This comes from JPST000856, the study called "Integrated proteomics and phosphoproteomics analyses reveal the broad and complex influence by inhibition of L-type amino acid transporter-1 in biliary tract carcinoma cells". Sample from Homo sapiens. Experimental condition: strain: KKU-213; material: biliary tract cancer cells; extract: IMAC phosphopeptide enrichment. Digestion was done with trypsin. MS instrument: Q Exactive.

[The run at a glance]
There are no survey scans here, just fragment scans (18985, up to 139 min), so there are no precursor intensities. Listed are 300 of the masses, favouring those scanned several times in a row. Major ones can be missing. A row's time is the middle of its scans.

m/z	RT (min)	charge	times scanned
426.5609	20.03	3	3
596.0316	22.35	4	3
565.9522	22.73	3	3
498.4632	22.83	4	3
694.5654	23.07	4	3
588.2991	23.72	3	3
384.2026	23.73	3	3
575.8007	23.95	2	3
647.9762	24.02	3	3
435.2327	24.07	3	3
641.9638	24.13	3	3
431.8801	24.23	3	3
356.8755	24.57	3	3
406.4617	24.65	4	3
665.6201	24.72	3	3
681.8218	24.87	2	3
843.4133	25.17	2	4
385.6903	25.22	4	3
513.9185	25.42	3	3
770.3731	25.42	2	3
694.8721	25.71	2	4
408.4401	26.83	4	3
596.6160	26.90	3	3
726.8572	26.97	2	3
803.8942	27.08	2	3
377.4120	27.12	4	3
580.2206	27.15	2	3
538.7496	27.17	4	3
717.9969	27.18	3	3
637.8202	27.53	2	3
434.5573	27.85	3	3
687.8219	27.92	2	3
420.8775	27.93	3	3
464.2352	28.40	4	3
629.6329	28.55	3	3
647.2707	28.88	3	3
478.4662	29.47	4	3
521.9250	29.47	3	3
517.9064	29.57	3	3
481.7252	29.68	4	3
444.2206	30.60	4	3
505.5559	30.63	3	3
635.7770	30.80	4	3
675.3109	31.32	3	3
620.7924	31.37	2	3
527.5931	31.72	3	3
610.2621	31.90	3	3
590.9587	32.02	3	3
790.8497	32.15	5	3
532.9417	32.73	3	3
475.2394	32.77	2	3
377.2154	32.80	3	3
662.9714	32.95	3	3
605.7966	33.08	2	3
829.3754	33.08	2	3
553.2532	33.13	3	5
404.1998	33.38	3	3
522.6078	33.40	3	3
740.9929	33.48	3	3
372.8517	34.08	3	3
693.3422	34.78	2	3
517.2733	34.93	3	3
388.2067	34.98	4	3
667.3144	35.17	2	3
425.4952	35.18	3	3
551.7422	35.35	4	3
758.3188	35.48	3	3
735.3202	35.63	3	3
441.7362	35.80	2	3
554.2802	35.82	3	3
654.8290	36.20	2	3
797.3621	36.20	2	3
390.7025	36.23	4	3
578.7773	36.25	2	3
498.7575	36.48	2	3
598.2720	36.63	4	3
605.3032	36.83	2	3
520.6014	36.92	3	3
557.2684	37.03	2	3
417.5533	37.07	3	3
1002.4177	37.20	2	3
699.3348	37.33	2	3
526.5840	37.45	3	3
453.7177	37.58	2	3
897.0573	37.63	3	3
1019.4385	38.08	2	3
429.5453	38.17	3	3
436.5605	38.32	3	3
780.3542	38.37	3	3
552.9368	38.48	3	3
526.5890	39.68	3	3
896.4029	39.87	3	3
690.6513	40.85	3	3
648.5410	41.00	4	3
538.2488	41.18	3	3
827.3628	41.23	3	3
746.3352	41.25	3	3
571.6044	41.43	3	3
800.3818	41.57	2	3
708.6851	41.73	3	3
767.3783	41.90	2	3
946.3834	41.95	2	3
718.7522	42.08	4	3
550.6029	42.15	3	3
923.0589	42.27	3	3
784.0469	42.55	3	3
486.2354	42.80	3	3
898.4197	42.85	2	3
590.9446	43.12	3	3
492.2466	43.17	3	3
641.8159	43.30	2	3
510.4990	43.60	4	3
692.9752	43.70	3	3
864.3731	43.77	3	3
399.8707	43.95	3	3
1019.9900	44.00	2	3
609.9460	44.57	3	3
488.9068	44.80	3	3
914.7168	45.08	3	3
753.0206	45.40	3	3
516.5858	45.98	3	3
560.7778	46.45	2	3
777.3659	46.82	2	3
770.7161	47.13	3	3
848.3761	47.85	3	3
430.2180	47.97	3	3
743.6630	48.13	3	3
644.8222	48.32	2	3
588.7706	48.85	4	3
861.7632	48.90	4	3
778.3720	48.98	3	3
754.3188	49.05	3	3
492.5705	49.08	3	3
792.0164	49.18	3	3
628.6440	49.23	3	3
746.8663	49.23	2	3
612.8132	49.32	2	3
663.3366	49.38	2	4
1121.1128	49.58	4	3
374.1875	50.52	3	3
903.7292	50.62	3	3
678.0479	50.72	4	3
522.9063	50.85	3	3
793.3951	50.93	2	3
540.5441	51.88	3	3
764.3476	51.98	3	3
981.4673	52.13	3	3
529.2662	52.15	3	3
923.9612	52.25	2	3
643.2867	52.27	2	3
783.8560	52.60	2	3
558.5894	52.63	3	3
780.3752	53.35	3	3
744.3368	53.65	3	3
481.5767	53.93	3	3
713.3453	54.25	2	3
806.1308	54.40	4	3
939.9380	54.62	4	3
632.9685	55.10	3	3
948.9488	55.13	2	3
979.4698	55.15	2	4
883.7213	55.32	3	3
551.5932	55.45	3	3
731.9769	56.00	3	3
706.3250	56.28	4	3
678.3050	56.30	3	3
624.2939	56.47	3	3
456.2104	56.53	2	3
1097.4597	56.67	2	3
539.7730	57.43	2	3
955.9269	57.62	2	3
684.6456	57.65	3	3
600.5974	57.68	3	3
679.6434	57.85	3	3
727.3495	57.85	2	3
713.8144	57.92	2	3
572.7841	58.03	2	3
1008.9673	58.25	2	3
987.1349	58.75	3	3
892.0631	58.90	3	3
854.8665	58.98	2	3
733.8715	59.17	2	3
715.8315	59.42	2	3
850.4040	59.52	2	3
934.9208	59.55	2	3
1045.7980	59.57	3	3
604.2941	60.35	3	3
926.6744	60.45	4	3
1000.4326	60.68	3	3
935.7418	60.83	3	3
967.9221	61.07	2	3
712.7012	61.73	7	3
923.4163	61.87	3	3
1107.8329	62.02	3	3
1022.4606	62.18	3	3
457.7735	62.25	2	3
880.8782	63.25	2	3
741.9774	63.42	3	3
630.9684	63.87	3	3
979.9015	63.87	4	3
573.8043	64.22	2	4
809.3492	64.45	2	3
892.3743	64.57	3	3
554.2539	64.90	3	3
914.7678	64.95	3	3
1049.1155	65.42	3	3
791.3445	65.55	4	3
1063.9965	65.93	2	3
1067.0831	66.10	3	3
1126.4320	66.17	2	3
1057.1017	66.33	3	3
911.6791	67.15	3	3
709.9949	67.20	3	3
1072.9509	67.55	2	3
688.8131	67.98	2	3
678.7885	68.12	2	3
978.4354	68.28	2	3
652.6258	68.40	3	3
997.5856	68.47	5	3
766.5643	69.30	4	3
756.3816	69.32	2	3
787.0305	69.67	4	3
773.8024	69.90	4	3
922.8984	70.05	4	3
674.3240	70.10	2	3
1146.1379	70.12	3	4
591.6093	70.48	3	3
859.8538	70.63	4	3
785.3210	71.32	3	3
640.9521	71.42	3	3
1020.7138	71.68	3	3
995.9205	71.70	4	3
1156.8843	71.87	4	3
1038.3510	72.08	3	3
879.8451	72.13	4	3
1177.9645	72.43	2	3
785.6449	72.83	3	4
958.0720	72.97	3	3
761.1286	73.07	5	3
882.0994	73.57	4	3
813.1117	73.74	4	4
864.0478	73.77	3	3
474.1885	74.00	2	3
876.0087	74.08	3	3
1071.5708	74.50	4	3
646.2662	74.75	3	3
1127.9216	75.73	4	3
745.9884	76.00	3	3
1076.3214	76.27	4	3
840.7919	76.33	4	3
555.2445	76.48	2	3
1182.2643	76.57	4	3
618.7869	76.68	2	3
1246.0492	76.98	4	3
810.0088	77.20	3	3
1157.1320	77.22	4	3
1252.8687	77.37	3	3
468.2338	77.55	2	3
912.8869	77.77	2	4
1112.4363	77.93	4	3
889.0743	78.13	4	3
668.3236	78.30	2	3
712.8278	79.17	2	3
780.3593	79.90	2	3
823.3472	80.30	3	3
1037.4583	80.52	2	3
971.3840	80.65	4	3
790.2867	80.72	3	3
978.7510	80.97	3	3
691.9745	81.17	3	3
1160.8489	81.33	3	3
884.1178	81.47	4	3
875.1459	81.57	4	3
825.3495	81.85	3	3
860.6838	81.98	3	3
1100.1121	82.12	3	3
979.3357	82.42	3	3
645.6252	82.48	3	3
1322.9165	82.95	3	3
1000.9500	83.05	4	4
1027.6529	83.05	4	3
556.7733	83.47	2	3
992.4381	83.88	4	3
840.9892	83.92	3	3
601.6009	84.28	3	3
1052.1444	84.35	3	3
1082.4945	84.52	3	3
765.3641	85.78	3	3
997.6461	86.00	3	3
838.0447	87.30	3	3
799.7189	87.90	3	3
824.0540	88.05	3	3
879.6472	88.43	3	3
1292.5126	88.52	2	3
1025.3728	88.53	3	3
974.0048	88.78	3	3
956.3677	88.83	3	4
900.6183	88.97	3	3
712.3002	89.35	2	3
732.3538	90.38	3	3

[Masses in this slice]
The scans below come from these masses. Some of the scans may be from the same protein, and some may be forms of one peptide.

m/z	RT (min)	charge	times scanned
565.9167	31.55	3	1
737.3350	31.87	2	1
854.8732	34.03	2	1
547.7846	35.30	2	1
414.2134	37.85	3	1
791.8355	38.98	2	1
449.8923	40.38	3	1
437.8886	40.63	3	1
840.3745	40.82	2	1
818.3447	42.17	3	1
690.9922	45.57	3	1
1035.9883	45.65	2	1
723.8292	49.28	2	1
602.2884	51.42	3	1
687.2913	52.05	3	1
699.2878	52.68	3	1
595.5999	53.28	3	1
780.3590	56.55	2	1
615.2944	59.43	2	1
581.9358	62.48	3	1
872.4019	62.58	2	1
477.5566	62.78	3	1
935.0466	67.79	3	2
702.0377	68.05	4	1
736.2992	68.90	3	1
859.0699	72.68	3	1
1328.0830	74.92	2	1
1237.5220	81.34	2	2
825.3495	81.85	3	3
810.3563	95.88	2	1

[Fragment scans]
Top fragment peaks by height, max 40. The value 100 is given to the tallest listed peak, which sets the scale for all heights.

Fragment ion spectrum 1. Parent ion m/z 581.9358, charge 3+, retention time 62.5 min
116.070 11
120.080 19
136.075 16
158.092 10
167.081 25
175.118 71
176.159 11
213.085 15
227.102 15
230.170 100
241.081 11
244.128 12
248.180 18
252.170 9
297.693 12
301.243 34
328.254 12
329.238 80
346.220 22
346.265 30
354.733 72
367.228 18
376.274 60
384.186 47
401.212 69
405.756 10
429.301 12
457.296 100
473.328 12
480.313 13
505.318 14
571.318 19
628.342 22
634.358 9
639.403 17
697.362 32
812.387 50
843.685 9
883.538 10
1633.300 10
Explained peaks: 175.12 y_1 +R, 401.21 y_3 +PE, 571.32 y_5 +GL, 628.34 y_6 +G, 329.24 b_1 +[TMT6plex]-V, 457.30 b_2 +Q, 158.09 y_1-NH3, 384.19 y_3-NH3, 697.36 y_7-H3PO4, 812.39 y_8-H3PO4, 639.40 b_4-H3PO4, 301.24 a_1, 429.30 a_2, 213.09 int(PD), 227.10 int(PE), 230.17 cleaved tag
Interpretation: [TMT6plex]-VQIS[Phospho]PDS[Phospho]GGLPER, 99%
Protein: Far upstream element-binding protein 2 (KHSRP, Q92945)

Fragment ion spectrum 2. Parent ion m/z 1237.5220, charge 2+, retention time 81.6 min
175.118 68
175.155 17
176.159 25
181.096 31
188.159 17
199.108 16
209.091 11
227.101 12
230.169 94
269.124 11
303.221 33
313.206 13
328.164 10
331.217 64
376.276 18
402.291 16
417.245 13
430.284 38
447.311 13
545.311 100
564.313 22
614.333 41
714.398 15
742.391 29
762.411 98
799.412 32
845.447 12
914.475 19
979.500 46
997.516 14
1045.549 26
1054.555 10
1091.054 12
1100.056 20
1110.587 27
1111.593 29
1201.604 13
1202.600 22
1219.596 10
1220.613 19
Explained peaks: 175.12 y_1 +R, 417.25 y_3 +LE, 564.31 y_4 +F, 762.41 y_6 +PT, 331.22 b_1 +[TMT6plex]-T, 430.28 b_2 +V, 545.31 b_3 +D, 845.45 y_7-H3PO4, 1201.60 y_10-H3PO4, 614.33 b_4-H3PO4, 742.39 b_5-H3PO4, 799.41 b_6-H3PO4, 303.22 a_1, 402.29 a_2, 181.10 int(PT-H2O), 199.11 int(PT), 230.17 cleaved tag
Interpretation: [TMT6plex]-TVDS[Phospho]QGPT[Phospho]PVC[Carbamidomethyl]T[Phospho]PTFLER, 95%
Protein: MKI67 FHA domain-interacting nucleolar phosphoprotein (NIFK, Q9BYG3)

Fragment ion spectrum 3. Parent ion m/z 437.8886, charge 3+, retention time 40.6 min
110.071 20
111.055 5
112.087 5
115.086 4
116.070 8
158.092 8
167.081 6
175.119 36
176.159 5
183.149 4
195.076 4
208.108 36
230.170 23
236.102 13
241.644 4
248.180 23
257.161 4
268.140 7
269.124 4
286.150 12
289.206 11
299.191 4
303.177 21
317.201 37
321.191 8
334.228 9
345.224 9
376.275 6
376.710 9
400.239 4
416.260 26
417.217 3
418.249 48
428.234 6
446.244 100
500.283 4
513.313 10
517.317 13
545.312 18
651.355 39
Explained peaks: 175.12 y_1 +R, 303.18 y_2 +Q, 416.26 y_3 +I, 513.31 y_4 +P, 257.16 y_4++, 317.20 b_1 +[TMT6plex]-S, 446.24 b_2 +E, 545.31 b_3 +V, 158.09 y_1-NH3, 286.15 y_2-NH3, 428.23 b_2-H2O, 289.21 a_1, 418.25 a_2, 517.32 a_3, 112.09 immonium R-NH3, 230.17 cleaved tag
Interpretation: [TMT6plex]-SEVSS[Phospho]PIQR, 80%; or [TMT6plex]-SEVS[Phospho]SPIQR, 20%
Protein: Isoform 2 of Pleckstrin homology domain-containing family A member 5 (PLEKHA5, Q9HAU0-2) (or a close relative)

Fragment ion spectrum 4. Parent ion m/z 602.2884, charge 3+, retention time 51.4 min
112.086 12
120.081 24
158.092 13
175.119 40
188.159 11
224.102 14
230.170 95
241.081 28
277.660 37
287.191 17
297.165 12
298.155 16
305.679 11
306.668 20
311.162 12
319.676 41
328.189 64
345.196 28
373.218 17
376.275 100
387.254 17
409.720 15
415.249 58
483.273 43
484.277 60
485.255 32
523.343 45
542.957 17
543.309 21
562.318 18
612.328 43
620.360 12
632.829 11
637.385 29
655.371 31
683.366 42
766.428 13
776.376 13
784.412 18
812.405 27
Explained peaks: 376.28 y_1 +K[TMT6plex], 523.34 y_2 +F, 637.39 y_3 +N, 766.43 y_4 +E, 287.19 b_1 +[TMT6plex]-G, 415.25 b_2 +Q, 543.31 b_3 +Q, 620.36 y_3-NH3, 612.33 b_4-H3PO4, 683.37 b_5-H3PO4, 812.41 b_6-H3PO4, 387.25 a_2, 120.08 immonium F, 230.17 cleaved tag
Interpretation: [TMT6plex]-GQQS[Phospho]AEEENFK[TMT6plex], 99%
Protein: Mortality factor 4-like protein 2 (MORF4L2, Q15014)

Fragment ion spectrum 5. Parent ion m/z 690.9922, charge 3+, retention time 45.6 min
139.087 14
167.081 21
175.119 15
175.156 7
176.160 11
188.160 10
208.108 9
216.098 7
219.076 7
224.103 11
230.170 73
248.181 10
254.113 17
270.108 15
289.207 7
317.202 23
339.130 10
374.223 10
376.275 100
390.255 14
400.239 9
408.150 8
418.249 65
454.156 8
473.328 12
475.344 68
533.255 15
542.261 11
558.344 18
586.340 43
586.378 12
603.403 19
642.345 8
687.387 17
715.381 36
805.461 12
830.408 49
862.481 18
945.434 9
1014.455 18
Explained peaks: 376.28 y_1 +K[TMT6plex], 475.34 y_2 +V, 603.40 y_3 +Q, 805.46 y_5 +DS, 862.48 y_6 +G, 317.20 b_1 +[TMT6plex]-S, 418.25 b_2 +T, 586.34 b_4 +PA, 715.38 b_5 +E, 830.41 b_6 +D, 945.43 b_7 +D, 586.38 y_3-NH3, 400.24 b_2-H2O, 1014.46 b_8-H3PO4, 289.21 a_1, 390.26 a_2, 558.34 a_4, 687.39 a_5, 216.10 int(SQ), 270.11 int(PGD), 230.17 cleaved tag
Interpretation: [TMT6plex]-STPAEDDS[Phospho]PGDSQVK[TMT6plex], 99%
Protein: Isoform 4 of LIM domain and actin-binding protein 1 (LIMA1, Q9UHB6-4)

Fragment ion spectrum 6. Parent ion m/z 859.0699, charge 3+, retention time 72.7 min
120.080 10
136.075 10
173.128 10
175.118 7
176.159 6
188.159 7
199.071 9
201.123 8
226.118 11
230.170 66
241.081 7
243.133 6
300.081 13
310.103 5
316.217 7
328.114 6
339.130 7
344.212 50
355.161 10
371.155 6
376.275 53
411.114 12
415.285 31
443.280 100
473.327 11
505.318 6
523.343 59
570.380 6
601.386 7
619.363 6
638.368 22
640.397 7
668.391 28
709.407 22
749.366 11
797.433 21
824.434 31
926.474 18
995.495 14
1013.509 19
Explained peaks: 376.28 y_1 +K[TMT6plex], 523.34 y_2 +F, 638.37 y_3 +D, 709.41 y_4 +A, 824.43 y_5 +D, 344.21 b_1 +[TMT6plex]-N, 443.28 b_2 +V, 668.39 b_4 +PQ, 797.43 b_5 +E, 926.47 b_6 +E, 1013.51 b_7 +S, 995.50 b_7-H2O, 316.22 a_1, 415.29 a_2, 640.40 a_4, 173.13 int(SL-CO), 201.12 int(SL), 226.12 int(PQ), 243.13 int(LE), 355.16 int(PQE), 120.08 immonium F, 230.17 cleaved tag
Interpretation: [TMT6plex]-NVPQEESLEDS[Phospho]DVDADFK[TMT6plex], 95%
Protein: Importin subunit alpha-4 (KPNA3, O00505)

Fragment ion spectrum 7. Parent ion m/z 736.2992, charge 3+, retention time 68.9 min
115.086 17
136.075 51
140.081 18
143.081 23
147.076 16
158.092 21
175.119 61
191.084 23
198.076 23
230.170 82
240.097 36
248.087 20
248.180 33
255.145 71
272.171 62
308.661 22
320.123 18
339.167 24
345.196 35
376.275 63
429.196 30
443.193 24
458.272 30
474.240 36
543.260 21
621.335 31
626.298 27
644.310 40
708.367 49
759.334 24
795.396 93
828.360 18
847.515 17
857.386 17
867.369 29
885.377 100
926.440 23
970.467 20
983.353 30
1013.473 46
Explained peaks: 175.12 y_1 +R, 272.17 y_2 +P, 458.27 y_4 +SV, 621.34 y_5 +Y, 708.37 y_6 +S, 795.40 y_7 +S, 926.44 y_8 +M, 1013.47 y_9 +S, 345.20 b_1 +[TMT6plex]-D, 474.24 b_2 +E, 158.09 y_1-NH3, 255.15 y_2-NH3, 543.26 b_3-H3PO4, 644.31 b_4-H3PO4, 759.33 b_5-H3PO4, 983.35 b_7-H3PO4, 136.08 immonium Y, 230.17 cleaved tag
Interpretation: [TMT6plex]-DES[Phospho]TDS[Phospho]GLSMSSYSVPR, 75%; or [TMT6plex]-DEST[Phospho]DS[Phospho]GLSMSSYSVPR, 25%
Protein: Transcriptional coactivator YAP1 (YAP1, P46937)

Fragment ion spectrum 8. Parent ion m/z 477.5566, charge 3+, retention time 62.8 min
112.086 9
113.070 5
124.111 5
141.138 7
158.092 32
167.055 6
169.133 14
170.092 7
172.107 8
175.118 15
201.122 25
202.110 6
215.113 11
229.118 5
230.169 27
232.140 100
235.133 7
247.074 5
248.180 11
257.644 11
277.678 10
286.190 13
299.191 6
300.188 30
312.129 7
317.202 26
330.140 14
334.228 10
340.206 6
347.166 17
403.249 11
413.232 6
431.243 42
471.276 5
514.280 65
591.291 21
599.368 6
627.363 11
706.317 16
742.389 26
Explained peaks: 175.12 y_1 +R, 232.14 y_2 +G, 347.17 y_3 +D, 591.29 y_5 +IM, 706.32 y_6 +D, 317.20 b_1 +[TMT6plex]-S, 431.24 b_2 +N, 158.09 y_1-NH3, 215.11 y_2-NH3, 330.14 y_3-NH3, 413.23 b_2-H2O, 514.28 b_3-H3PO4, 627.36 b_4-H3PO4, 742.39 b_5-H3PO4, 403.25 a_2, 201.12 int(LD-CO), 229.12 int(LD), 247.07 int(MD), 112.09 immonium R-NH3, 230.17 cleaved tag
Interpretation: [TMT6plex]-SNT[Phospho]LDIMDGR, 98%
Protein: Protein furry homolog-like (FRYL, O94915)

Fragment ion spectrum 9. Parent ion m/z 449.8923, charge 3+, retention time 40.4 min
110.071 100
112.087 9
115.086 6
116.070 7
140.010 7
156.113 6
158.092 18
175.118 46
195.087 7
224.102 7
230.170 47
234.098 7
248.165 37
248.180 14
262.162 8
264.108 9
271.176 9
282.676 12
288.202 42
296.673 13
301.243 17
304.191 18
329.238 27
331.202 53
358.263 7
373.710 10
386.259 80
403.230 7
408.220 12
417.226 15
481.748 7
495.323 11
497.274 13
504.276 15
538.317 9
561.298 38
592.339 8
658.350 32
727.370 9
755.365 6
Explained peaks: 175.12 y_1 +R, 288.20 y_2 +L, 504.28 y_4 +SE, 561.30 y_5 +G, 658.35 y_6 +P, 329.24 b_1 +[TMT6plex]-V, 386.26 b_2 +G, 262.16 b_3++ +H, 158.09 y_1-NH3, 271.18 y_2-NH3, 727.37 y_7-H3PO4, 592.34 b_4-H3PO4, 296.67 b_4-H3PO4++, 373.71 b_6-H3PO4++, 481.75 b_8-H3PO4++, 301.24 a_1, 358.26 a_2, 495.32 a_3, 195.09 int(GH), 110.07 immonium H, 112.09 immonium R-NH3, 230.17 cleaved tag
Interpretation: [TMT6plex]-VGHS[Phospho]PGSELR, 99%
Protein: Myb-related protein A (MYBL1, P10243)

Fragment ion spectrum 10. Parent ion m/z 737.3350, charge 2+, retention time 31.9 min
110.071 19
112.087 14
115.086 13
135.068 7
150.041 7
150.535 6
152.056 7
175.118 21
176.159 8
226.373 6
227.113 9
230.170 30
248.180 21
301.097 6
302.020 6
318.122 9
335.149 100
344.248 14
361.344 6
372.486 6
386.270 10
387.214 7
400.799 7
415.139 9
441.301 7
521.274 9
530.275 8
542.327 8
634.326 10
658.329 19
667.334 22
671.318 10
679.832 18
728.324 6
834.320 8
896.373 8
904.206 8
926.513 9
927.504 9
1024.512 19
Explained peaks: 175.12 y_1 +R, 335.15 y_2 +C[Carbamidomethyl], 386.27 b_1 +[TMT6plex]-R, 1024.51 b_5, 318.12 y_2-NH3, 834.32 y_6-H3PO4, 926.51 b_5-H3PO4, 521.27 b_6-H3PO4++, 728.32 p-H2O++, 112.09 immonium R-NH3, 230.17 cleaved tag
Interpretation: [TMT6plex]-RRWS[Phospho]EDC[Carbamidomethyl]R, 99%
Protein: ETS domain-containing transcription factor ERF (ERF, P50548)

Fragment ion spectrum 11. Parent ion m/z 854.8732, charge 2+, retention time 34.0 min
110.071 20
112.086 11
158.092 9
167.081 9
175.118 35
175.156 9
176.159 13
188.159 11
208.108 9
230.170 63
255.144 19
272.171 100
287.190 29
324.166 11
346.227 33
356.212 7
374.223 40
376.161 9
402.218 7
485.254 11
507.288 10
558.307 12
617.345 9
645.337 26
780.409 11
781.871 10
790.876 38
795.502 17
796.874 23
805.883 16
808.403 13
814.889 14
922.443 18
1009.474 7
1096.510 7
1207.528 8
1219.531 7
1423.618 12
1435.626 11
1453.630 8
Explained peaks: 175.12 y_1 +R, 272.17 y_2 +P, 287.19 b_1 +[TMT6plex]-G, 374.22 b_2 +S, 558.31 b_4 +PS, 645.34 b_5 +S, 808.40 b_6 +Y, 922.44 b_7 +N, 1009.47 b_8 +S, 1096.51 b_9 +S, 158.09 y_1-NH3, 255.14 y_2-NH3, 356.21 b_2-H2O, 346.23 a_2, 617.35 a_5, 780.41 a_6, 805.88 p-H3PO4++, 112.09 immonium R-NH3, 230.17 cleaved tag
Interpretation: [TMT6plex]-GSPSSYNSSSSS[Phospho]PR, 85%; or [TMT6plex]-GSPSSYNSSSS[Phospho]SPR, 5%
Protein: Epsin-3 (EPN3, Q9H201)

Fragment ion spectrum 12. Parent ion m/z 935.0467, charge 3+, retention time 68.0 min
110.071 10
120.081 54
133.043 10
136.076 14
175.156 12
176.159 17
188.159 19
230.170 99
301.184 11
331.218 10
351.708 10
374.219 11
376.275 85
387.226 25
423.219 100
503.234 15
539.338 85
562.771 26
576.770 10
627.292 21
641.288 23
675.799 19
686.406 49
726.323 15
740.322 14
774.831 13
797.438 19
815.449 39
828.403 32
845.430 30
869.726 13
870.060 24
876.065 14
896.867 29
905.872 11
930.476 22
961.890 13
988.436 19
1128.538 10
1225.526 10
Explained peaks: 376.28 y_1 +K[TMT6plex], 539.34 y_2 +Y, 686.41 y_3 +F, 815.45 y_4 +E, 930.48 y_5 +D, 331.22 b_1 +[TMT6plex]-T, 301.18 b_3++ +NR, 845.43 b_5 +ED, 423.22 b_5++, 503.23 b_6++ +C[Carbamidomethyl], 576.77 b_7++ +F, 641.29 b_8++ +E, 797.44 y_4-H2O, 1128.54 y_7-H3PO4, 828.40 b_5-NH3, 988.44 b_6-NH3, 675.80 b_9-H3PO4++, 740.32 b_10-H3PO4++, 120.08 immonium F, 133.04 immonium C(cam), 136.08 immonium Y, 230.17 cleaved tag
Interpretation: [TMT6plex]-TNREDC[Carbamidomethyl]FES[Phospho]ES[Phospho]EDEFYK[TMT6plex], 99%
Protein: G-protein coupled receptor-associated sorting protein 2 (GPRASP2, Q96D09)

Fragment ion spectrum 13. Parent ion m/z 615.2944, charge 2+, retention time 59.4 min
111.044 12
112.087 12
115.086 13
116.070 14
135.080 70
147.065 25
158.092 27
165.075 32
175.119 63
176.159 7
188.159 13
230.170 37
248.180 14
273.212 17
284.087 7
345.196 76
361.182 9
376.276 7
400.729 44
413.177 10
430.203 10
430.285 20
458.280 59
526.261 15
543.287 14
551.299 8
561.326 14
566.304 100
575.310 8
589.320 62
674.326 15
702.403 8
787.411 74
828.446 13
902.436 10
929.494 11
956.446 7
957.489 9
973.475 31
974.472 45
Explained peaks: 175.12 y_1 +R, 361.18 y_3 +GE, 345.20 b_1 +[TMT6plex]-D, 458.28 b_2 +L, 589.32 b_3 +M, 702.40 b_4 +L, 158.09 y_1-NH3, 430.20 y_4-H3PO4, 543.29 y_5-H3PO4, 674.33 y_6-H3PO4, 787.41 y_7-H3PO4, 828.45 b_6-H3PO4, 957.49 b_7-H3PO4, 430.29 a_2, 561.33 a_3, 566.30 p-H3PO4++, 112.09 immonium R-NH3, 230.17 cleaved tag
Interpretation: [TMT6plex]-DLMLS[Phospho]GER, 99%
Protein: Breast cancer type 1 susceptibility protein (BRCA1, P38398)

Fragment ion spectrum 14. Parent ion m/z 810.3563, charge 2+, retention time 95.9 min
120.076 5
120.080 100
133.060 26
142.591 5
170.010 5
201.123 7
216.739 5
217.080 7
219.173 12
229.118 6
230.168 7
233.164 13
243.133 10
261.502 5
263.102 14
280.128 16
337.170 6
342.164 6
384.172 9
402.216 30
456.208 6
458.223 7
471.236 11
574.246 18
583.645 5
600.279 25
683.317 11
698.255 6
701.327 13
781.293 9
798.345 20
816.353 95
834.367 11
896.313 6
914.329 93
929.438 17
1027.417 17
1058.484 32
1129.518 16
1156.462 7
Explained peaks: 133.06 y_1 +N, 280.13 y_2 +F, 402.22 b_2 +[TMT6plex]-GD, 698.26 b_4 +S[Phospho]E, 914.33 b_6 +TD, 1027.42 b_7 +L, 1156.46 b_8 +E, 263.10 y_2-NH3, 471.24 b_3-H3PO4, 600.28 b_4-H3PO4, 701.33 b_5-H3PO4, 781.29 b_5-H2O, 816.35 b_6-H3PO4, 896.31 b_6-H2O, 929.44 b_7-H3PO4, 1058.48 b_8-H3PO4, 1129.52 b_9-H3PO4, 201.12 int(DL-CO), 217.08 int(TD), 229.12 int(DL), 243.13 int(LE), 120.08 immonium F, 230.17 cleaved tag
Interpretation: [TMT6plex]-GDS[Phospho]ETDLEALFN, 99%
Protein: Transcriptional coactivator YAP1 (YAP1, P46937)

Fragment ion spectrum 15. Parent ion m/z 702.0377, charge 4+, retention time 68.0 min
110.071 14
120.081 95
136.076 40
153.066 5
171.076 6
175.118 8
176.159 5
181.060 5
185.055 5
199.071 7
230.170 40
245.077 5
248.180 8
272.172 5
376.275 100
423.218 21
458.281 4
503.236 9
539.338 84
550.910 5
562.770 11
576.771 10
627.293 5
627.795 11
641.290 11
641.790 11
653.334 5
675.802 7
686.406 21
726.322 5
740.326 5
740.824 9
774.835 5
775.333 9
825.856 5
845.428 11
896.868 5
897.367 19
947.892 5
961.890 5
Explained peaks: 376.28 y_1 +K[TMT6plex], 539.34 y_2 +Y, 686.41 y_3 +F, 845.43 b_5, 423.22 b_5++, 503.24 b_6++ +C[Carbamidomethyl], 576.77 b_7++ +F, 641.29 b_8++ +E, 675.80 b_9-H3PO4++, 740.33 b_10-H3PO4++, 245.08 int(ED), 120.08 immonium F, 136.08 immonium Y, 230.17 cleaved tag, 641.79 b_8++ iso1, 740.82 b_10-H3PO4++ iso1
Interpretation: [TMT6plex]-TNREDC[Carbamidomethyl]FES[Phospho]ES[Phospho]EDEFYK[TMT6plex] via the M+2 peak, 98%
Protein: G-protein coupled receptor-associated sorting protein 2 (GPRASP2, Q96D09)

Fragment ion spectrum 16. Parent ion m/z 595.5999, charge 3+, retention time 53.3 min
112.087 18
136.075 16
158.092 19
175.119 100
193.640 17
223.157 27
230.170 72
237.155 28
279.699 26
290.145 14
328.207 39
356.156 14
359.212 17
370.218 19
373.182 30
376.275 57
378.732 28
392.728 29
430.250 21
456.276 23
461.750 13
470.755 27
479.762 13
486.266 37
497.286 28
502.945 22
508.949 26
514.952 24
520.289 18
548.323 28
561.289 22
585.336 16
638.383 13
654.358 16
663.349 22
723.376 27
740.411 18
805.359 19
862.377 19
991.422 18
Explained peaks: 175.12 y_1 +R, 290.15 y_2 +D, 193.64 b_1++ +[TMT6plex]-R, 237.16 b_2++ +S, 158.09 y_1-NH3, 373.18 y_3-CH4SO, 486.27 y_4-CH4SO, 585.34 y_5-CH4SO, 456.28 b_2-NH3, 328.21 b_4-H3PO4++, 392.73 b_5-H3PO4++, 112.09 immonium R-NH3, 230.17 cleaved tag
Interpretation: [TMT6plex]-RSLS[Phospho]ESS[Phospho]VIM[Oxidation]DR, 55%; or [TMT6plex]-RSLS[Phospho]ES[Phospho]SVIM[Oxidation]DR, 45%
Protein: Zinc finger protein 106 (ZNF106, Q9H2Y7)

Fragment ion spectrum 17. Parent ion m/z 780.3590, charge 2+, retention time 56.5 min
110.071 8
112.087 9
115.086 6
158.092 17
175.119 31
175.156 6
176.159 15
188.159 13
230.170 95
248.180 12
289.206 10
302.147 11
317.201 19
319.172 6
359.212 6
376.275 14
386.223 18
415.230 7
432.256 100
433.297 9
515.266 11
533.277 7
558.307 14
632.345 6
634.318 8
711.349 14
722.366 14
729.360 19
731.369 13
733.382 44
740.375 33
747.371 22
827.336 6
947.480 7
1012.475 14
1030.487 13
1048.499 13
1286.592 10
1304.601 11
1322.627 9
Explained peaks: 175.12 y_1 +R, 319.17 y_3 +GS, 432.26 y_4 +L, 634.32 y_6 +SD, 733.38 y_7 +V, 947.48 y_9 +VD, 317.20 b_1 +[TMT6plex]-S, 827.34 b_5, 158.09 y_1-NH3, 302.15 y_3-NH3, 415.23 y_4-NH3, 386.22 b_2-H3PO4, 515.27 b_3-H3PO4, 729.36 b_5-H3PO4, 1030.49 b_8-H3PO4, 289.21 a_1, 731.37 p-H3PO4++, 112.09 immonium R-NH3, 230.17 cleaved tag
Interpretation: [TMT6plex]-SS[Phospho]EVDVSDLGSR, 98%
Protein: Single Ig IL-1-related receptor (SIGIRR, Q6IA17)

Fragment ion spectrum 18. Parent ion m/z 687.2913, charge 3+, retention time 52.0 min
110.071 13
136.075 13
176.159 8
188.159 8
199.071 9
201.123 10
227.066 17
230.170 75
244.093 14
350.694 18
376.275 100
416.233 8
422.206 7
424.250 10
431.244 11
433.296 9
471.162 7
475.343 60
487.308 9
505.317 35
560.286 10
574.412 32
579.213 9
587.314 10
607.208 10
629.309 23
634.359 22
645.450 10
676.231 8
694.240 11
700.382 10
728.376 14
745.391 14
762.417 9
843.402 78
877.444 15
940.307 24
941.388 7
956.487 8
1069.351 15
Explained peaks: 376.28 y_1 +K[TMT6plex], 475.34 y_2 +V, 574.41 y_3 +V, 645.45 y_4 +A, 227.07 b_2-H2O, 607.21 b_5-H2O, 694.24 b_6-H3PO4, 940.31 b_8-H3PO4, 1069.35 b_9-H3PO4, 110.07 immonium H, 230.17 cleaved tag
Interpretation: [Acetyl]-SDQDHS[Phospho]MDEM[Oxidation]TAVVK[TMT6plex], 98%
Protein: Transcription factor Sp1 (SP1, P08047)

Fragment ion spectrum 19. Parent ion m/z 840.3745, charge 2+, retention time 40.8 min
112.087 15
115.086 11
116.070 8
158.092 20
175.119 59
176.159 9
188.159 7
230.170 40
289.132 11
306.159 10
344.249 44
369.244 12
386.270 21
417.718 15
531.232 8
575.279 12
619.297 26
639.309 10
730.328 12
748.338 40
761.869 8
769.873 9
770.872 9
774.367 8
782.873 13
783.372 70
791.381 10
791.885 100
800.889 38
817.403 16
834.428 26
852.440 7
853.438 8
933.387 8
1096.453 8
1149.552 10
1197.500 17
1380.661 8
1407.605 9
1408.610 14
Explained peaks: 175.12 y_1 +R, 306.16 y_2 +M, 619.30 y_5 +ANQ, 748.34 y_6 +E, 386.27 b_1 +[TMT6plex]-R, 531.23 b_6++, 158.09 y_1-NH3, 289.13 y_2-NH3, 730.33 y_6-H2O, 834.43 b_5-H3PO4, 417.72 b_5-H3PO4++, 791.38 p-H3PO4++, 112.09 immonium R-NH3, 230.17 cleaved tag
Interpretation: [TMT6plex]-RT[Phospho]YSDEANQMR, 50%; or [TMT6plex]-RTYS[Phospho]DEANQMR, 50%
Protein: Rab11 family-interacting protein 5 (RAB11FIP5, Q9BXF6)

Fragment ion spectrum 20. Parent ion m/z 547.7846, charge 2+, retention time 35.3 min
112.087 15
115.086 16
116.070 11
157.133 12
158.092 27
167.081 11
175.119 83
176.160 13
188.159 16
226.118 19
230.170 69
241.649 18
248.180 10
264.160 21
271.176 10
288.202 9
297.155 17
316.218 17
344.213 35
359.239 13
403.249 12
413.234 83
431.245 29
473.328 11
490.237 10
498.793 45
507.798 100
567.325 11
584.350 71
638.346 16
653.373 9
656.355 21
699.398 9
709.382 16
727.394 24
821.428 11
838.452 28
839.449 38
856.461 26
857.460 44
Explained peaks: 175.12 y_1 +R, 288.20 y_2 +L, 359.24 y_3 +A, 584.35 y_5 +PQ, 344.21 b_1 +[TMT6plex]-N, 158.09 y_1-NH3, 271.18 y_2-NH3, 567.33 y_5-NH3, 653.37 y_6-H3PO4, 413.23 b_2-H3PO4, 638.35 b_4-H3PO4, 709.38 b_5-H3PO4, 316.22 a_1, 498.79 p-H3PO4++, 226.12 int(PQ), 297.16 int(PQA), 112.09 immonium R-NH3, 230.17 cleaved tag
Interpretation: [TMT6plex]-NS[Phospho]PQALR, 90%
Protein: Serine/threonine-protein kinase TAO1 (TAOK1, Q7L7X3)

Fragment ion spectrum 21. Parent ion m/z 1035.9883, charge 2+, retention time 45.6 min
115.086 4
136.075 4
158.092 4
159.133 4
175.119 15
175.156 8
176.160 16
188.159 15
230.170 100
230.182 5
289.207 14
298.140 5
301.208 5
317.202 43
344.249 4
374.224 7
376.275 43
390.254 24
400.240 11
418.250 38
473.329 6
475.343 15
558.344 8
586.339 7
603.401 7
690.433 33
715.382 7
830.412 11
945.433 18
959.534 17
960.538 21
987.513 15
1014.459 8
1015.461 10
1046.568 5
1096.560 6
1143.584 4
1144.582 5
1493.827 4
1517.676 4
The same neutral mass as scan 5, at another charge and at about the same time. Recurring here: scan 5's b_2, b_4, b_5, b_6, b_7, y_1, y_2 and y_3.
Explained peaks: 376.28 y_1 +K[TMT6plex], 475.34 y_2 +V, 603.40 y_3 +Q, 690.43 y_4 +S, 959.53 y_7 +PGD, 317.20 b_1 +[TMT6plex]-S, 418.25 b_2 +T, 586.34 b_4 +PA, 715.38 b_5 +E, 830.41 b_6 +D, 945.43 b_7 +D, 1143.58 y_9-H3PO4, 400.24 b_2-H2O, 1014.46 b_8-H3PO4, 289.21 a_1, 390.25 a_2, 558.34 a_4, 298.14 int(PAE), 230.17 cleaved tag, 960.54 y_7 iso1, 1144.58 y_9-H3PO4 iso1
Interpretation: [TMT6plex]-STPAEDDS[Phospho]PGDSQVK[TMT6plex], 99%
Protein: Isoform 4 of LIM domain and actin-binding protein 1 (LIMA1, Q9UHB6-4)

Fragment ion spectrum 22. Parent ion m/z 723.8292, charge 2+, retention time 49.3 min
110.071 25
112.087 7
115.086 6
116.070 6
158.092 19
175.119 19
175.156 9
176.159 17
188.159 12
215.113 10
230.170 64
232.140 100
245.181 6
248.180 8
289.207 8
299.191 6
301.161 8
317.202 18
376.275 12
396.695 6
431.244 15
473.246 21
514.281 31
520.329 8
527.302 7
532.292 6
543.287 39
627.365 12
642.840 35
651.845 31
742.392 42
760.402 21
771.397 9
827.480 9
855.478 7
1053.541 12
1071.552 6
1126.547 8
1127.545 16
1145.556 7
Compared with scan 8, this peptide measures about 16.00 Da heavier. The peaks in common include scan 8's b_1, b_2, y_1 and y_2.
Explained peaks: 175.12 y_1 +R, 232.14 y_2 +G, 317.20 b_1 +[TMT6plex]-S, 431.24 b_2 +N, 158.09 y_1-NH3, 215.11 y_2-NH3, 543.29 y_5-CH4SO, 771.40 y_7-CH4SO, 514.28 b_3-H3PO4, 627.37 b_4-H3PO4, 742.39 b_5-H3PO4, 855.48 b_6-H3PO4, 289.21 a_1, 112.09 immonium R-NH3, 230.17 cleaved tag
Interpretation: [TMT6plex]-SNT[Phospho]LDIM[Oxidation]DGR, 99%
Protein: Protein furry homolog-like (FRYL, O94915)

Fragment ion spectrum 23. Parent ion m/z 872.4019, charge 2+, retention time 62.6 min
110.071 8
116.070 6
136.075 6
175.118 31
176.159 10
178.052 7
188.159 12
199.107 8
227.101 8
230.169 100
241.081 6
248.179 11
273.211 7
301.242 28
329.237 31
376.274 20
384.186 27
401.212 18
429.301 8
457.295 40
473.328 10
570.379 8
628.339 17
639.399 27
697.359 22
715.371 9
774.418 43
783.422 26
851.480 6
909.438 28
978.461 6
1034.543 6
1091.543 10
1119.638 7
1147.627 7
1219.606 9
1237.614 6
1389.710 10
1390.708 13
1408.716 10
The same neutral mass as scan 1, at another charge and at about the same time. Recurring here: that scan's b_1, b_2, y_1, y_3 and y_6.
Explained peaks: 175.12 y_1 +R, 401.21 y_3 +PE, 628.34 y_6 +GGL, 329.24 b_1 +[TMT6plex]-V, 457.30 b_2 +Q, 570.38 b_3 +I, 384.19 y_3-NH3, 697.36 y_7-H3PO4, 909.44 y_9-H3PO4, 639.40 b_4-H3PO4, 851.48 b_6-H3PO4, 301.24 a_1, 429.30 a_2, 199.11 int(PE-CO), 227.10 int(PE), 230.17 cleaved tag
Interpretation: [TMT6plex]-VQIS[Phospho]PDS[Phospho]GGLPER, 99%
Protein: Far upstream element-binding protein 2 (KHSRP, Q92945)

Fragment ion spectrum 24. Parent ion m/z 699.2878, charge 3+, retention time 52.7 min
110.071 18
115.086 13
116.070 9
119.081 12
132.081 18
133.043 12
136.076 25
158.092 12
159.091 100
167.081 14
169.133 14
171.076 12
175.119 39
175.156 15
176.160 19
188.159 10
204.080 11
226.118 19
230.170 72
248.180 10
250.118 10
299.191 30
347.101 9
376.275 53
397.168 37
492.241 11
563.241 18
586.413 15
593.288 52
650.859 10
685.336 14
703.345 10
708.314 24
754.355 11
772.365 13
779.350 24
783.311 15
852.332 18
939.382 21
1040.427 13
Explained peaks: 175.12 y_1 +R, 492.24 y_4 +STE, 593.29 y_5 +T, 708.31 y_6 +D, 779.35 y_7 +A, 939.38 y_8 +C[Carbamidomethyl], 1040.43 y_9 +T, 397.17 b_1 +[TMT6plex]-S[Phospho], 783.31 b_5, 158.09 y_1-NH3, 563.24 b_3-H2O, 685.34 b_5-H3PO4, 772.37 b_6-H3PO4, 852.33 b_6-H2O, 347.10 int(C[Carbamidomethyl]AD), 133.04 immonium C(cam), 159.09 immonium W, 230.17 cleaved tag
Interpretation: [TMT6plex]-S[Phospho]PSSDSWTC[Carbamidomethyl]ADTSTER, 99%
Protein: ADP-ribosylation factor GTPase-activating protein 1 (ARFGAP1, Q8N6T3)

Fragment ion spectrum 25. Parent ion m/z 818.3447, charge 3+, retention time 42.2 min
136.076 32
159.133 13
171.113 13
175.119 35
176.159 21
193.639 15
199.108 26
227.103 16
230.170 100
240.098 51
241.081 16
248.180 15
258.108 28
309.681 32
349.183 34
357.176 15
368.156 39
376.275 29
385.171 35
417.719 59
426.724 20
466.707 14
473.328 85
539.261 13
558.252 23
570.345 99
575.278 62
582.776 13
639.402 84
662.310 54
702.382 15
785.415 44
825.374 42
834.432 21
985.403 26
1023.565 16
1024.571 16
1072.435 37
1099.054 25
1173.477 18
Explained peaks: 175.12 y_1 +R, 349.18 y_3 +SS, 575.28 y_5 +PE, 662.31 y_6 +S, 825.37 y_7 +Y, 985.40 y_8 +C[Carbamidomethyl], 1072.44 y_9 +S, 1173.48 y_10 +T, 193.64 b_1++ +[TMT6plex]-R, 466.71 b_5++, 558.25 y_5-NH3, 309.68 b_3-H3PO4++, 834.43 b_5-H3PO4, 417.72 b_5-H3PO4++, 136.08 immonium Y, 230.17 cleaved tag
Interpretation: [TMT6plex]-RYS[Phospho]TDSSSSTSC[Carbamidomethyl]YSPESSR, 90%; or [TMT6plex]-RYST[Phospho]DSSSSTSC[Carbamidomethyl]YSPESSR, 5%
Protein: Pecanex-like protein 3 (PCNX3, Q9H6A9)

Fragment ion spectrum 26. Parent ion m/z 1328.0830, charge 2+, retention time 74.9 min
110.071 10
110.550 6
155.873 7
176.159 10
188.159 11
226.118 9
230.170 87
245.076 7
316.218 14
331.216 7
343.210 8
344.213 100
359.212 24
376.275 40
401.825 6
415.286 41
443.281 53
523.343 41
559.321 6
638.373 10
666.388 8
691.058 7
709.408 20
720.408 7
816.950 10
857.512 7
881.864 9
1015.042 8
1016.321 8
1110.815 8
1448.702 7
Relative to scan 6, this peptide measures about 79.96 Da heavier. Shared peaks include scan 6's b_1, b_2, y_1, y_2, y_3 and y_4.
Explained peaks: 376.28 y_1 +K[TMT6plex], 523.34 y_2 +F, 638.37 y_3 +D, 709.41 y_4 +A, 344.21 b_1 +[TMT6plex]-N, 443.28 b_2 +V, 316.22 a_1, 415.29 a_2, 226.12 int(PQ), 245.08 int(ED), 230.17 cleaved tag
Interpretation: [TMT6plex]-NVPQEES[Phospho]LEDS[Phospho]DVDADFK[TMT6plex], 90%
Protein: Importin subunit alpha-4 (KPNA3, O00505)

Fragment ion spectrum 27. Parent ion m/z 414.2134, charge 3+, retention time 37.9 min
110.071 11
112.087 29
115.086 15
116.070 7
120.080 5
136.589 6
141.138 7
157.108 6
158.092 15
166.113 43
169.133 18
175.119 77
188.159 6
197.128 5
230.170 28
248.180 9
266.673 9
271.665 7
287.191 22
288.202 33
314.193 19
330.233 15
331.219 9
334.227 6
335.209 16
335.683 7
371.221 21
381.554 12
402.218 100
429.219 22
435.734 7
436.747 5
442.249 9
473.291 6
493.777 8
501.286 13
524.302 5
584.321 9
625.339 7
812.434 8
Explained peaks: 175.12 y_1 +R, 331.22 y_2 +R, 166.11 y_2++, 287.19 b_1 +[TMT6plex]-G, 402.22 b_2 +D, 501.29 b_3 +V, 157.11 y_1-H2O, 158.09 y_1-NH3, 314.19 y_2-NH3, 429.22 y_3-NH3, 371.22 y_6-H3PO4++, 584.32 b_4-H3PO4, 812.43 b_6-H3PO4, 473.29 a_3, 381.55 p-H3PO4+++, 112.09 immonium R-NH3, 230.17 cleaved tag
Interpretation: [TMT6plex]-GDVT[Phospho]IDRR, 99%
Protein: Isoform 2 of Pleckstrin homology domain-containing family A member 5 (PLEKHA5, Q9HAU0-2) (or a close relative)

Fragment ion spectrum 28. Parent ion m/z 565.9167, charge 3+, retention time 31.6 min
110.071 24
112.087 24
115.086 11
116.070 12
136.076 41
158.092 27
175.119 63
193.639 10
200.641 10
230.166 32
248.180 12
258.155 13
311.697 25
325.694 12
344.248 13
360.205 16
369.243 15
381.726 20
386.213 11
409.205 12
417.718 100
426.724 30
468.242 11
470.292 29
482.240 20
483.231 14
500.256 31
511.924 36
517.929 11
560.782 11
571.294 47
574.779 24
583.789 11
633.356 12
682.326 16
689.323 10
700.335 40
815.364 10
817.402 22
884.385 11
Explained peaks: 175.12 y_1 +R, 193.64 b_1++ +[TMT6plex]-R, 325.69 b_3++ +TY, 158.09 y_1-NH3, 258.16 y_2-CH4SO, 386.21 y_3-CH4SO, 500.26 y_4-CH4SO, 571.29 y_5-CH4SO, 700.34 y_6-CH4SO, 815.36 y_7-CH4SO, 470.29 b_2-NH3, 633.36 b_3-NH3, 360.21 b_4-H3PO4++, 417.72 b_5-H3PO4++, 482.24 b_6-H3PO4++, 574.78 b_8-H3PO4++, 112.09 immonium R-NH3, 136.08 immonium Y
Interpretation: [TMT6plex]-RTYS[Phospho]DEANQM[Oxidation]R, 99%
Protein: Rab11 family-interacting protein 5 (RAB11FIP5, Q9BXF6)

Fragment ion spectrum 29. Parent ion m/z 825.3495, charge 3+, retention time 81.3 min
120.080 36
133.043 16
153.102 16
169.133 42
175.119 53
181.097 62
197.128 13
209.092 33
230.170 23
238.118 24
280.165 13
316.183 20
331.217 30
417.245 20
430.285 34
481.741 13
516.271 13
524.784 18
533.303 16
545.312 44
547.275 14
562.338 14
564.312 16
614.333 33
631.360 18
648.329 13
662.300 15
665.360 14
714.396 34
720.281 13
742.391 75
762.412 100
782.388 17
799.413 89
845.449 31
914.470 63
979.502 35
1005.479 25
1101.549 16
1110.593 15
Explained peaks: none
Interpretation: no peptide assigned

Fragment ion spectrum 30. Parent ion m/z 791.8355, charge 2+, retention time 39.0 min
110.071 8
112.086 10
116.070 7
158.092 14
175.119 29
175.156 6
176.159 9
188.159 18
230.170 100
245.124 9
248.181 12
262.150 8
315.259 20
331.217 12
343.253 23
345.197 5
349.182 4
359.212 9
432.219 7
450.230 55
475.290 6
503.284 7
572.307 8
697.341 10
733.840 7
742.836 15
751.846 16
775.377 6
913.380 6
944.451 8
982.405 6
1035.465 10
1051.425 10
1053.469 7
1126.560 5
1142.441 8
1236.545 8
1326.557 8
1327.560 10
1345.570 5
Explained peaks: 175.12 y_1 +R, 262.15 y_2 +S, 349.18 y_3 +S, 450.23 y_4 +T, 913.38 y_9, 343.25 b_1 +[TMT6plex]-L, 503.28 b_2 +C[Carbamidomethyl], 158.09 y_1-NH3, 245.12 y_2-NH3, 432.22 y_4-H2O, 982.41 y_10-H3PO4, 1142.44 y_11-H3PO4, 572.31 b_3-H3PO4, 1035.47 b_8-H3PO4, 315.26 a_1, 475.29 a_2, 112.09 immonium R-NH3, 230.17 cleaved tag
Interpretation: [TMT6plex]-LC[Carbamidomethyl]S[Phospho]SSSSDTSSR, 95%
Protein: Zinc finger C3HC-type protein 1 (ZC3HC1, Q86WB0)

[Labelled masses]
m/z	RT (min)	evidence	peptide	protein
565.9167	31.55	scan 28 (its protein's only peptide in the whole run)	[TMT6plex]-RTYS[Phospho]DEANQM[Oxidation]R	RAB11FIP5 (rests on one peptide)
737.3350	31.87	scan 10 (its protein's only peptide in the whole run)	[TMT6plex]-RRWS[Phospho]EDC[Carbamidomethyl]R	ERF (rests on one peptide)
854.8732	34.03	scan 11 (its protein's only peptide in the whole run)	[TMT6plex]-GSPSSYNSSSSS[Phospho]PR (site uncertain)	EPN3 (rests on one peptide)
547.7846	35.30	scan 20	[TMT6plex]-NS[Phospho]PQALR	TAOK1
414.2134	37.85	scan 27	[TMT6plex]-GDVT[Phospho]IDRR	PLEKHA5 (or a close relative)
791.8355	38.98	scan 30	[TMT6plex]-LC[Carbamidomethyl]S[Phospho]SSSSDTSSR	ZC3HC1
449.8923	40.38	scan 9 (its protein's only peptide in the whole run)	[TMT6plex]-VGHS[Phospho]PGSELR	MYBL1 (rests on one peptide)
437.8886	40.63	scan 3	[TMT6plex]-SEVSS[Phospho]PIQR (site uncertain)	PLEKHA5 (or a close relative)
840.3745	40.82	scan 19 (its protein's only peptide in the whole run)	[TMT6plex]-RT[Phospho]YSDEANQMR (site uncertain)	RAB11FIP5 (rests on one peptide)
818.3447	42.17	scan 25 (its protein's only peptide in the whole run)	[TMT6plex]-RYS[Phospho]TDSSSSTSC[Carbamidomethyl]YSPESSR (site uncertain)	PCNX3 (rests on one peptide)
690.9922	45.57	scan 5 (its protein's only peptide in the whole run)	[TMT6plex]-STPAEDDS[Phospho]PGDSQVK[TMT6plex]	LIMA1 (rests on one peptide)
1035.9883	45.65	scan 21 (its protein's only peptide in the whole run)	[TMT6plex]-STPAEDDS[Phospho]PGDSQVK[TMT6plex]	LIMA1 (rests on one peptide)
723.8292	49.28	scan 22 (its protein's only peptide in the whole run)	[TMT6plex]-SNT[Phospho]LDIM[Oxidation]DGR	FRYL (rests on one peptide)
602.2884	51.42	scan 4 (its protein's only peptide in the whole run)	[TMT6plex]-GQQS[Phospho]AEEENFK[TMT6plex]	MORF4L2 (rests on one peptide)
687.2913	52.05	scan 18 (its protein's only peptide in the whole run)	[Acetyl]-SDQDHS[Phospho]MDEM[Oxidation]TAVVK[TMT6plex]	SP1 (rests on one peptide)
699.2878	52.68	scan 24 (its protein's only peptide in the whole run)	[TMT6plex]-S[Phospho]PSSDSWTC[Carbamidomethyl]ADTSTER	ARFGAP1 (rests on one peptide)
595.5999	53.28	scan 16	[TMT6plex]-RSLS[Phospho]ESS[Phospho]VIM[Oxidation]DR (site uncertain)	ZNF106
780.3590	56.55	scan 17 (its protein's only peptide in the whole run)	[TMT6plex]-SS[Phospho]EVDVSDLGSR	SIGIRR (rests on one peptide)
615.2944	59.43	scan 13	[TMT6plex]-DLMLS[Phospho]GER	BRCA1
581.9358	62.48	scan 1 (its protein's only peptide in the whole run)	[TMT6plex]-VQIS[Phospho]PDS[Phospho]GGLPER	KHSRP (rests on one peptide)
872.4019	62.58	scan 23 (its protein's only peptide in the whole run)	[TMT6plex]-VQIS[Phospho]PDS[Phospho]GGLPER	KHSRP (rests on one peptide)
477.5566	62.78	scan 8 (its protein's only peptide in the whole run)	[TMT6plex]-SNT[Phospho]LDIMDGR	FRYL (rests on one peptide)
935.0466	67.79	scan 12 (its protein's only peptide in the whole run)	[TMT6plex]-TNREDC[Carbamidomethyl]FES[Phospho]ES[Phospho]EDEFYK[TMT6plex]	GPRASP2 (rests on one peptide)
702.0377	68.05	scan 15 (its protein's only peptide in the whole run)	[TMT6plex]-TNREDC[Carbamidomethyl]FES[Phospho]ES[Phospho]EDEFYK[TMT6plex] via the M+2 peak	GPRASP2 (rests on one peptide)
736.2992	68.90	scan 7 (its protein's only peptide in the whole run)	[TMT6plex]-DES[Phospho]TDS[Phospho]GLSMSSYSVPR (site uncertain)	YAP1 (rests on one peptide)
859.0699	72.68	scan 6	[TMT6plex]-NVPQEESLEDS[Phospho]DVDADFK[TMT6plex]	KPNA3
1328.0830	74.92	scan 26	[TMT6plex]-NVPQEES[Phospho]LEDS[Phospho]DVDADFK[TMT6plex]	KPNA3
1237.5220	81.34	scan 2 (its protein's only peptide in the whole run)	[TMT6plex]-TVDS[Phospho]QGPT[Phospho]PVC[Carbamidomethyl]T[Phospho]PTFLER	NIFK (rests on one peptide)
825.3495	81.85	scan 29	unassigned	-
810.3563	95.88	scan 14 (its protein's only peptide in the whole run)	[TMT6plex]-GDS[Phospho]ETDLEALFN	YAP1 (rests on one peptide)

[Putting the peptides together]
- Scans 3 and 27: 2 peptides of Isoform 2 of Pleckstrin homology domain-containing family A member 5 (PLEKHA5, Q9HAU0-2). These scans cover residues 564-580 of its 1174 residues. Each could also come from a close relative.
- Scans 7 and 14: 2 peptides of Transcriptional coactivator YAP1 (YAP1, P46937). These scans cover residues 59-70 and 395-411 of its 504 residues.